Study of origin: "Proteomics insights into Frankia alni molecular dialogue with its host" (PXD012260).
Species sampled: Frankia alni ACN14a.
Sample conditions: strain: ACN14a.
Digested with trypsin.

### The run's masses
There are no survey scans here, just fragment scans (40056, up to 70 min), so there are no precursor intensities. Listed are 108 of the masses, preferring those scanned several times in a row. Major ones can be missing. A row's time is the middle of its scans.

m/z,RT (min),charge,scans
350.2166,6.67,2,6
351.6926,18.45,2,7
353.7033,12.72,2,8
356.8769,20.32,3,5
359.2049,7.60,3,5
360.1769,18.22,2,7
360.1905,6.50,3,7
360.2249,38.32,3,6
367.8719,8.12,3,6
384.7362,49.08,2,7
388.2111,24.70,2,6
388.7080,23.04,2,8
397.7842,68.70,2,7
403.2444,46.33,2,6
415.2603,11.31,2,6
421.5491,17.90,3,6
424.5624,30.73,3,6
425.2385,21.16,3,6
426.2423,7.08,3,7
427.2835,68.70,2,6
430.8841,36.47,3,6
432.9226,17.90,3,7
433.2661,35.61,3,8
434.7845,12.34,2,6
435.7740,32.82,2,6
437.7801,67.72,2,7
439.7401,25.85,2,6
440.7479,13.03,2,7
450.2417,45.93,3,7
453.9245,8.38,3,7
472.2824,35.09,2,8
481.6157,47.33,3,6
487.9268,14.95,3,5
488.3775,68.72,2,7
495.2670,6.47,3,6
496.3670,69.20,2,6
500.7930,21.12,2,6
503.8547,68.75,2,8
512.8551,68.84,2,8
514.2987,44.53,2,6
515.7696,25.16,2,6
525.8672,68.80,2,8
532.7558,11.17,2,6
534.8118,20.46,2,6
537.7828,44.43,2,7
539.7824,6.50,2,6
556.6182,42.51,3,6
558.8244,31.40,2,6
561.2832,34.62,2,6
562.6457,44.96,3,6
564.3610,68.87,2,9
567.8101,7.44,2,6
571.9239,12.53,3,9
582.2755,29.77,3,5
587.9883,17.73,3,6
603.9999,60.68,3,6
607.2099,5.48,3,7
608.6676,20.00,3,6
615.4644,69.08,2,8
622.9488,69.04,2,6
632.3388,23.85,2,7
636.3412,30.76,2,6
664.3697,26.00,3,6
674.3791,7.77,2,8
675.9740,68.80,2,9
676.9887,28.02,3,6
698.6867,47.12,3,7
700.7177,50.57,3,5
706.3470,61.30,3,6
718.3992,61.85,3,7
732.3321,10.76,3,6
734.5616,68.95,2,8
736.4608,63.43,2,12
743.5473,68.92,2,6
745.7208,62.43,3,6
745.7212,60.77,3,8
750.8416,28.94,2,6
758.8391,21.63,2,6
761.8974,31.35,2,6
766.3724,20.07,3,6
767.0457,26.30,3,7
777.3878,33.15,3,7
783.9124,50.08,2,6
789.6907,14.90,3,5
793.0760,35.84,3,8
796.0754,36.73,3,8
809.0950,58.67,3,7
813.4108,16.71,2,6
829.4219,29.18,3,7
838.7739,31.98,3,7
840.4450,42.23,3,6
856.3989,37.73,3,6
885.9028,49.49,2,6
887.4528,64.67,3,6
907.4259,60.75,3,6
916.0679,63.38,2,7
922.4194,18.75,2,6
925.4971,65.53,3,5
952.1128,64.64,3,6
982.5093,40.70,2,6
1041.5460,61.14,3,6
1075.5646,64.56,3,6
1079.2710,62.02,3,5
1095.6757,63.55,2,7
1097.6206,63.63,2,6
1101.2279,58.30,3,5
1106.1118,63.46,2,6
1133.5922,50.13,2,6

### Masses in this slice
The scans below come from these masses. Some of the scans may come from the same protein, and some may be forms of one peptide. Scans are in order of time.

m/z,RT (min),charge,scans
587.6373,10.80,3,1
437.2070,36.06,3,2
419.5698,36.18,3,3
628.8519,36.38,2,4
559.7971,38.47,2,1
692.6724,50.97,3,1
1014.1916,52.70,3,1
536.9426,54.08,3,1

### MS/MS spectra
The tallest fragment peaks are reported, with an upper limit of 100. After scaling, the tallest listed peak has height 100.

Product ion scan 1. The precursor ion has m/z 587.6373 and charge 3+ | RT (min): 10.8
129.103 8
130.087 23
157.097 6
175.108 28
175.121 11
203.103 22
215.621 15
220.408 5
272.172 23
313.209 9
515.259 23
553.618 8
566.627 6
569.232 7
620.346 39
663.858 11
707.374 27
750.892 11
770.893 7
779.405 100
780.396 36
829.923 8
Annotated peaks: none made
Possible sequences: unassigned

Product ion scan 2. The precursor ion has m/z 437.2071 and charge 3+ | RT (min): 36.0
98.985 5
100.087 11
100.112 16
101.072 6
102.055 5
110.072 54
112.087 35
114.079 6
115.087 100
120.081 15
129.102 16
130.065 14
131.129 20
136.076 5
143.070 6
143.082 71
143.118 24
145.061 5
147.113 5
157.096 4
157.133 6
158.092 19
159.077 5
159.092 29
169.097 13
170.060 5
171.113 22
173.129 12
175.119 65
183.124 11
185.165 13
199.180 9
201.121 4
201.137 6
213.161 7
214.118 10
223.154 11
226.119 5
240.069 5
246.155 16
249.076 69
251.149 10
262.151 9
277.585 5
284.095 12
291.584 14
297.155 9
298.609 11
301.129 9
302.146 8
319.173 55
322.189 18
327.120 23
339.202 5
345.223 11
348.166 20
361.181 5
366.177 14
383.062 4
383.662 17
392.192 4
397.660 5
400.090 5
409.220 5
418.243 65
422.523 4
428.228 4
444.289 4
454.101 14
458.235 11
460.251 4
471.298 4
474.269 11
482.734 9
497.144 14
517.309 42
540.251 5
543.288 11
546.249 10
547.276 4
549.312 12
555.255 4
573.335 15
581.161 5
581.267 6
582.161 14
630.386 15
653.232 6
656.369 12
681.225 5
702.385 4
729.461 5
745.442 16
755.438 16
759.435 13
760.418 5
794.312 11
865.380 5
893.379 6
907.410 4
Annotated peaks:
ion	m/z
y1 +R	175.12
y2 +S	262.15
y3 +G	319.17
y4 +V	418.24
y5 +V	517.31
y7 +VL	729.46
b2 +AA	143.08
b3 +A	214.12
y1-NH3	158.09
y3-NH3	302.15
a2	115.09
imm. Q	101.07
imm. R-NH3	112.09
Possible sequences: {"AAADAQVLVVGSR, carrying an iron(III) ion in place of three protons (+52.911 Da) at an undetermined site": "90%"}
From: Stress-inducible protein putative adenine nucleotide-binding domain (FRAAL4243, Q0RHY8)

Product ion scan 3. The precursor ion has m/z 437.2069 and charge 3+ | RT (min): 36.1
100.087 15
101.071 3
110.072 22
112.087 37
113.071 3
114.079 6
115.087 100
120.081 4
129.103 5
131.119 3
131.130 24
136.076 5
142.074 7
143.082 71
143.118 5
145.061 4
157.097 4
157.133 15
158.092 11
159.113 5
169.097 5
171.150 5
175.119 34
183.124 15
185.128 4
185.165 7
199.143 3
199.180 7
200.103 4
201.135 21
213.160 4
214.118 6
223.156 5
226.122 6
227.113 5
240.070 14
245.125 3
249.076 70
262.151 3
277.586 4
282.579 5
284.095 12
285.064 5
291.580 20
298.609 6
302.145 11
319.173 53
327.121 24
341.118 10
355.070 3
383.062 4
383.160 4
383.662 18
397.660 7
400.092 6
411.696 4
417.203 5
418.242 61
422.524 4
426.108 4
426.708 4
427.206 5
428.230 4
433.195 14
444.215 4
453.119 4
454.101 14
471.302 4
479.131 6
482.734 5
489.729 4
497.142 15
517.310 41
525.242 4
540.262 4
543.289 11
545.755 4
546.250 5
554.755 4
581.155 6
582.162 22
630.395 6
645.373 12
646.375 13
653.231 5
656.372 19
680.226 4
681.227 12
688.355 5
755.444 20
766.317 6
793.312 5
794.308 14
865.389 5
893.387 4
Same precursor as scan 2 and at about the same time. Shared peaks include that scan's b2, b3, y1, y2, y3, y4 and y5.
Annotated peaks:
ion	m/z
y1 +R	175.12
y2 +S	262.15
y3 +G	319.17
y4 +V	418.24
y5 +V	517.31
y6 +L	630.40
b2 +AA	143.08
b3 +A	214.12
b6 +D[Cation:Fe]AQ	581.16
b7 +V	680.23
b8 +L	793.31
y1-NH3	158.09
y2-NH3	245.13
y3-NH3	302.15
a2	115.09
imm. Q	101.07
imm. R-NH3	112.09
Possible sequences: {"AAADAQVLVVGSR + an iron(III) ion in place of three protons (+52.911 Da) (site open)": "90%"}
From: Stress-inducible protein putative adenine nucleotide-binding domain (FRAAL4243, Q0RHY8)

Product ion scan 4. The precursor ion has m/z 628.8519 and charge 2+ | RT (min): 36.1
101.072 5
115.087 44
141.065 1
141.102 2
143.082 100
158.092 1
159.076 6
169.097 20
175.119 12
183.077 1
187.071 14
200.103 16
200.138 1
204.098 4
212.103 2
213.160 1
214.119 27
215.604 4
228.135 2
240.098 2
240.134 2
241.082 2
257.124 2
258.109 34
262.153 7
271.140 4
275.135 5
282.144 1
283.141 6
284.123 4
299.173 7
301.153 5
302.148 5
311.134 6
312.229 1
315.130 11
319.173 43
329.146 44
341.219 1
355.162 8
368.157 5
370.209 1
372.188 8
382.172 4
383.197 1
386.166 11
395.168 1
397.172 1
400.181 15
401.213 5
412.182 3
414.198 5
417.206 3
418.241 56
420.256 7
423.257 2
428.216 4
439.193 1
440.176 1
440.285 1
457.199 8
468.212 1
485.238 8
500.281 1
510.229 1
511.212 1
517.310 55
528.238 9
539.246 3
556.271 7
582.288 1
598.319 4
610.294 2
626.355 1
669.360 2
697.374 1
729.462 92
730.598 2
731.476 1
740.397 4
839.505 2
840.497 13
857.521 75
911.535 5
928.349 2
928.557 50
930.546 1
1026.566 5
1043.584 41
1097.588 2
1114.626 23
Compared with scan 3, this peptide measures about 52.91 Da lighter. Recurring here: scan 3's b2, b3, y1, y2, y3, y4 and y5. Shifted by that mass: scan 3's b6 to 528.24, b8 to 740.40.
Annotated peaks:
ion	m/z
y1 +R	175.12
y2 +S	262.15
y3 +G	319.17
y4 +V	418.24
y5 +V	517.31
y7 +VL	729.46
y8 +Q	857.52
y9 +A	928.56
y10 +D	1043.58
y11 +A	1114.63
b2 +AA	143.08
b3 +A	214.12
b4 +D	329.15
b5 +A	400.18
b6 +Q	528.24
b8 +VL	740.40
y1-NH3	158.09
y3-NH3	302.15
y4-NH3	401.21
y5-NH3	500.28
y8-H2O	839.51
y8-NH3	840.50
y8-H2O^2	420.26
y9-NH3	911.54
y10-NH3	1026.57
y11-NH3	1097.59
b4-H2O	311.13
b5-H2O	382.17
b6-H2O	510.23
b6-NH3	511.21
a2	115.09
a4	301.15
a5	372.19
AD-CO internal	159.08
AD internal	187.07
AQ internal	200.10
QV-CO internal	200.14
VL internal	213.16
QV internal	228.14
AAD internal	258.11
AQV internal	299.17
VLV internal	312.23
DAQ internal	315.13
QVL internal	341.22
ADAQ internal	386.17
DAQV internal	414.20
QVLV internal	440.29
imm. Q	101.07
Possible sequences: {"AAADAQVLVVGSR": "99%"}
From: Stress-inducible protein putative adenine nucleotide-binding domain (FRAAL4243, Q0RHY8)

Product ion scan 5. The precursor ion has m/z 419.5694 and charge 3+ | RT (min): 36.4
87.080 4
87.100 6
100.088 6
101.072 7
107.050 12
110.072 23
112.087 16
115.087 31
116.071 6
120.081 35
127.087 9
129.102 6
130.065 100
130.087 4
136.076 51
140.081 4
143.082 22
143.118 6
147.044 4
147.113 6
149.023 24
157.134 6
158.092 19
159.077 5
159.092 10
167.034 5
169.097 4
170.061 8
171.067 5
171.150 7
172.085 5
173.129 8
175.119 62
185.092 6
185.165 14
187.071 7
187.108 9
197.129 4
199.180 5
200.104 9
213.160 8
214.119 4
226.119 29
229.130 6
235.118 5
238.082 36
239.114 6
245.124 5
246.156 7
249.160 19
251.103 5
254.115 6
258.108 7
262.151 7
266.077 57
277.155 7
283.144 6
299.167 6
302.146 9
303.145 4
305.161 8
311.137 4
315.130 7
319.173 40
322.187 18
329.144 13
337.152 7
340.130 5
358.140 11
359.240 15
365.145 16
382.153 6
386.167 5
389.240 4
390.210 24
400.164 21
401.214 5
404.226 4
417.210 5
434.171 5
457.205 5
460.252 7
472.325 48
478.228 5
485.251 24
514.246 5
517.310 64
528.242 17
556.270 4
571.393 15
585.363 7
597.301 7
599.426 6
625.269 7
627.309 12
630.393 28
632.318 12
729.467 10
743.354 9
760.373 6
Same neutral mass as scan 4, in a different charge state and at about the same time. The peaks in common include scan 4's b3, b4, b6, y1, y2, y3, y5 and y7.
Annotated peaks:
ion	m/z
y1 +R	175.12
y2 +S	262.15
y3 +G	319.17
y5 +VV	517.31
y6 +L	630.39
y7 +V	729.47
b2 +AA	143.08
b3 +A	214.12
b4 +D	329.14
b6 +AQ	528.24
b7 +V	627.31
y1-NH3	158.09
y2-NH3	245.12
y3-NH3	302.15
y4-NH3	401.21
b4-H2O	311.14
a2	115.09
AAD internal	258.11
DAQ internal	315.13
ADAQ internal	386.17
imm. Q	101.07
imm. R-NH3	112.09
Possible sequences: {"AAADAQVLVVGSR": "99%"}
From: Stress-inducible protein putative adenine nucleotide-binding domain (FRAAL4243, Q0RHY8)

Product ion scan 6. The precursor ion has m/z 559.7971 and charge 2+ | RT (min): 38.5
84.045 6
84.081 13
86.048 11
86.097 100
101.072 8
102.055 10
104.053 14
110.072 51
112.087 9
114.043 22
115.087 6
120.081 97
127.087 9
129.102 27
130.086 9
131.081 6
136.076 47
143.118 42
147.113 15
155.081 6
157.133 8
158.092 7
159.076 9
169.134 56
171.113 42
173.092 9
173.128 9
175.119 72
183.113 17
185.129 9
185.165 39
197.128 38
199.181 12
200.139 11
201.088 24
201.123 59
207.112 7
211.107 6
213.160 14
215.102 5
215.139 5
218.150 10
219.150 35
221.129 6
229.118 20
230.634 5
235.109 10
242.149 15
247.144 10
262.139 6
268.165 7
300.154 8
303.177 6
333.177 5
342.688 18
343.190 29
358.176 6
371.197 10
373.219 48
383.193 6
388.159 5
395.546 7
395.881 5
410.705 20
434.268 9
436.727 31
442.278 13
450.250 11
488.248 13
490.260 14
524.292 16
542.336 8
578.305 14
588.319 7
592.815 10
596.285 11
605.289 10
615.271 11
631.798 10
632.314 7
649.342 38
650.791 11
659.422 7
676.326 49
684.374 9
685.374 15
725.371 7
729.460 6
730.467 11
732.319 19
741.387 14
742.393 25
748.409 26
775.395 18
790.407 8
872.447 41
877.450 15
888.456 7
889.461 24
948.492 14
Annotated peaks:
ion	m/z
y1 +R	175.12
y2 +Q	303.18
y3 +F	450.25
y4 +Q	578.31
y5 +A	649.34
y6 +V	748.41
y7 +E	877.45
y8 +A	948.49
b2 +GL	171.11
b3 +A	242.15
b4 +E	371.20
y1-NH3	158.09
y5-NH3	632.31
a2	143.12
AEV internal	300.15
imm. E-H2O	84.05
imm. L/I	86.10
imm. Q	101.07
imm. E	102.06
imm. R-NH3	112.09
imm. F	120.08
Possible sequences: {"GLAEVAQFQR": "90%"}
From: SnoaL-like domain-containing protein (FRAAL0343, Q0RTS9)

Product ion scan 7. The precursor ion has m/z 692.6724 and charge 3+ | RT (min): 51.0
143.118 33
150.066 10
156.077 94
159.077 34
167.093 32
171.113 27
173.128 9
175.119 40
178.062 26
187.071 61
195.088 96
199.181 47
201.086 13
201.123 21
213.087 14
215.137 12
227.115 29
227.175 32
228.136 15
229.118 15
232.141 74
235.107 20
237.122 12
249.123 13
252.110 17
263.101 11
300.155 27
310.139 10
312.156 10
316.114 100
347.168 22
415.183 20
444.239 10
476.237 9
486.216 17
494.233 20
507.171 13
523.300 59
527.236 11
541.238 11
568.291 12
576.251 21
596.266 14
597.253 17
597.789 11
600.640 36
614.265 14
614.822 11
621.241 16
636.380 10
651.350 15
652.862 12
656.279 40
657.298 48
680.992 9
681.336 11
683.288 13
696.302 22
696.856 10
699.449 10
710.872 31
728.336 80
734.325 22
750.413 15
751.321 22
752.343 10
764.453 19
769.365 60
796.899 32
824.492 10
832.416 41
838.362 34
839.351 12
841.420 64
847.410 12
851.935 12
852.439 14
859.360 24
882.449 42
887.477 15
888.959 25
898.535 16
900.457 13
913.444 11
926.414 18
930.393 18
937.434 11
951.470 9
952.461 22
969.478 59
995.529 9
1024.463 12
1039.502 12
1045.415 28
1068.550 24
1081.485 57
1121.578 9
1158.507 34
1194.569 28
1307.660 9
Annotated peaks:
ion	m/z
y1 +H	156.08
y2 +A	227.12
y4 +C[Carbamidomethyl]V	486.22
y5 +Q	614.27
y7 +SH	838.36
y8 +V	937.43
y9 +S	1024.46
y10 +G	1081.49
y11 +L	1194.57
y11^2	597.79
y12 +L	1307.66
y13^2 +L	710.87
b2 +GH	195.09
b3 +G	252.11
b6 +GFA	527.24
b7 +E	656.28
b8 +L	769.37
b9 +L	882.45
b10 +L	995.53
b12-H2O	1121.58
b19-NH3^2	952.46
a2	167.09
Possible sequences: {"GHGGFAELLLGSVSHQC[Carbamidomethyl]VAH": "99%"}
From: Stress-inducible protein putative adenine nucleotide-binding domain (FRAAL4243, Q0RHY8)

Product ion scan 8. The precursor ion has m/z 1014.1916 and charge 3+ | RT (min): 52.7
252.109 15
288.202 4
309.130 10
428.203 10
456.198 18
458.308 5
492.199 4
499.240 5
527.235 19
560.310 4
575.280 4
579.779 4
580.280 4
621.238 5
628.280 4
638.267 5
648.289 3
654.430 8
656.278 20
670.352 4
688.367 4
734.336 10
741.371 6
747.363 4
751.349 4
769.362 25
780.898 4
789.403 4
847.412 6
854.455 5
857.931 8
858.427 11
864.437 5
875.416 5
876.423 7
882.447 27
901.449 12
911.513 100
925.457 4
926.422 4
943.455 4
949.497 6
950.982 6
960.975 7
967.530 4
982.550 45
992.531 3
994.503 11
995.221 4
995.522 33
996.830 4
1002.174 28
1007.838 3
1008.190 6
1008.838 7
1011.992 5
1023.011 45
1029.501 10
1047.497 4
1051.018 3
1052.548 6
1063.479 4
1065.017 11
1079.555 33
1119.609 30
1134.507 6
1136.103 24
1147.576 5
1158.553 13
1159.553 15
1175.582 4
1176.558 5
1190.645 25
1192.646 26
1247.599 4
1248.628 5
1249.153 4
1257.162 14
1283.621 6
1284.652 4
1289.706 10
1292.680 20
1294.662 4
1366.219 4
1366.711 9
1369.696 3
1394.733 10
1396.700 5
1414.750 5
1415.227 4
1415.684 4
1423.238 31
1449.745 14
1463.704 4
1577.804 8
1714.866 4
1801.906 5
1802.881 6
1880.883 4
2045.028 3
Annotated peaks:
ion	m/z
y2 +IR	288.20
y4 +AV	458.31
y6 +PV	654.43
y8 +PC[Carbamidomethyl]	911.51
y9 +A	982.55
y10 +H	1119.61
y10^2	560.31
y11 +A	1190.65
y12 +V	1289.71
y13 +C[Carbamidomethyl]	1449.75
y14 +Q	1577.80
y14^2	789.40
y15 +H	1714.87
y15^2	857.93
y16 +S	1801.91
y16^2	901.45
y17^2 +V	950.98
y18^2 +S	994.50
y19 +G	2045.03
y19^2	1023.01
y20^2 +L	1079.56
y21^2 +L	1136.10
y22^2 +L	1192.65
y23^2 +E	1257.16
y24^2 +A	1292.68
y25^2 +F	1366.22
y26^2 +G	1394.73
y27^2 +G	1423.24
b3 +GHG	252.11
b4 +G	309.13
b5 +F	456.20
b6 +A	527.24
b7 +E	656.28
b8 +L	769.36
b9 +L	882.45
b10 +L	995.52
b11 +G	1052.55
b18^2	925.46
b19^2 +A	960.98
b20^2 +H	1029.50
b21^2 +A	1065.02
y14-NH3^2	780.90
b7-H2O	638.27
b8-H2O	751.35
b9-H2O	864.44
a5	428.20
a6	499.24
a7	628.28
a8	741.37
a9	854.46
a10	967.53
prec-H2O^3	1007.84
prec-NH3^3	1008.19
y15^2 13C	858.43
y25^2 13C	1366.71
Possible sequences: {"GHGGFAELLLGSVSHQC[Carbamidomethyl]VAHAPC[Carbamidomethyl]PVAVIR selected as M+1": "99%"}
From: Stress-inducible protein putative adenine nucleotide-binding domain (FRAAL4243, Q0RHY8)

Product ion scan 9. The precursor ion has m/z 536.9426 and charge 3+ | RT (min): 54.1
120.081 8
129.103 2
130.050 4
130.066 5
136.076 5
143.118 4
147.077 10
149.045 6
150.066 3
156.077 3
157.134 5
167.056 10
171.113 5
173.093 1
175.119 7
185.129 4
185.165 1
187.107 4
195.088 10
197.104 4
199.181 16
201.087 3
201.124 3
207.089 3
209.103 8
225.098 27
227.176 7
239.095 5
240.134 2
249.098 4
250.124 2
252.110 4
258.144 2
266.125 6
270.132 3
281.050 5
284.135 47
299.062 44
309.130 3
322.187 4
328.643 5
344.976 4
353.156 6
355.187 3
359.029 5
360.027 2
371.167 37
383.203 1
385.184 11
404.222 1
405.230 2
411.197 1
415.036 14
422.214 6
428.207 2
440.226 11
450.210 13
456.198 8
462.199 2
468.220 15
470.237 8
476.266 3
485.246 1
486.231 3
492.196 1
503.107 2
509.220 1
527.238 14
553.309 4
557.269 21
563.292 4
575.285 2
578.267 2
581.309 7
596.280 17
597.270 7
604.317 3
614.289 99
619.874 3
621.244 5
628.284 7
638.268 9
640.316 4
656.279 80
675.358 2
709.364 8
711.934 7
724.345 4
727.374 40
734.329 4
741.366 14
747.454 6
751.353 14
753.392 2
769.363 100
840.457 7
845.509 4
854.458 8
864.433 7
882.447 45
Compared with scan 7, the neutral mass is about 467.19 Da lighter. Recurring here: scan 7's b2, b3, b6, b7, b8 and b9. Moved by the same mass: scan 7's y5 to 147.08 (y1 here), y7 to 371.17 (y3 here), y8 to 470.24 (y4 here), y9 to 557.27 (y5 here), y10 to 614.29 (y6 here).
Annotated peaks:
ion	m/z
y1 +Q	147.08
y2 +H	284.14
y3 +S	371.17
y4 +V	470.24
y5 +S	557.27
y6 +G	614.29
y7 +L	727.37
y8 +L	840.46
b2 +GH	195.09
b3 +G	252.11
b4 +G	309.13
b5 +F	456.20
b6 +A	527.24
b7 +E	656.28
b7^2	328.64
b8 +L	769.36
b8^2	385.18
b9 +L	882.45
y1-NH3	130.05
y2-H2O	266.13
y3-H2O	353.16
y5-H2O^2	270.13
y6-H2O	596.28
y7-H2O	709.36
y7-H2O^2	355.19
b7-H2O	638.27
b8-H2O	751.35
b9-H2O	864.43
a5	428.21
a7	628.28
a8	741.37
a9	854.46
LG-CO internal	143.12
LG internal	171.11
AE-CO internal	173.09
SV internal	187.11
SH-CO internal	197.10
LL-CO internal	199.18
AE internal	201.09
SH-H2O internal	207.09
SH internal	225.10
LL internal	227.18
LGS-H2O internal	240.13
LGS internal	258.14
SVSH internal	411.20
imm. F	120.08
Possible sequences: {"GHGGFAELLLGSVSHQ": "99%"}
From: Stress-inducible protein putative adenine nucleotide-binding domain (FRAAL4243, Q0RHY8)

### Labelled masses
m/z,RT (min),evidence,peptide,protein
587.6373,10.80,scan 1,unassigned,-
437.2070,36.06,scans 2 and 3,"AAADAQVLVVGSR and an iron(III) ion in place of three protons (+52.911 Da), position not fixed by the fragments",Stress-inducible protein putative adenine nucleotide-binding domain (Q0RHY8)
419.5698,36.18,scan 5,AAADAQVLVVGSR,Stress-inducible protein putative adenine nucleotide-binding domain (Q0RHY8)
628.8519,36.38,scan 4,AAADAQVLVVGSR,Stress-inducible protein putative adenine nucleotide-binding domain (Q0RHY8)
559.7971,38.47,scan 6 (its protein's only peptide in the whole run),GLAEVAQFQR,SnoaL-like domain-containing protein (Q0RTS9) (rests on one peptide)
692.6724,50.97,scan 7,GHGGFAELLLGSVSHQC[Carbamidomethyl]VAH,Stress-inducible protein putative adenine nucleotide-binding domain (Q0RHY8)
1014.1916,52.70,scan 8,GHGGFAELLLGSVSHQC[Carbamidomethyl]VAHAPC[Carbamidomethyl]PVAVIR selected as M+1,Stress-inducible protein putative adenine nucleotide-binding domain (Q0RHY8)
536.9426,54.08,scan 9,GHGGFAELLLGSVSHQ,Stress-inducible protein putative adenine nucleotide-binding domain (Q0RHY8)

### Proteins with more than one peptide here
- Scans 2, 3, 4, 5, 7, 8 and 9: 4 peptides of Stress-inducible protein putative adenine nucleotide-binding domain (FRAAL4243, Q0RHY8). These scans cover residues 259-300 of its 300 residues.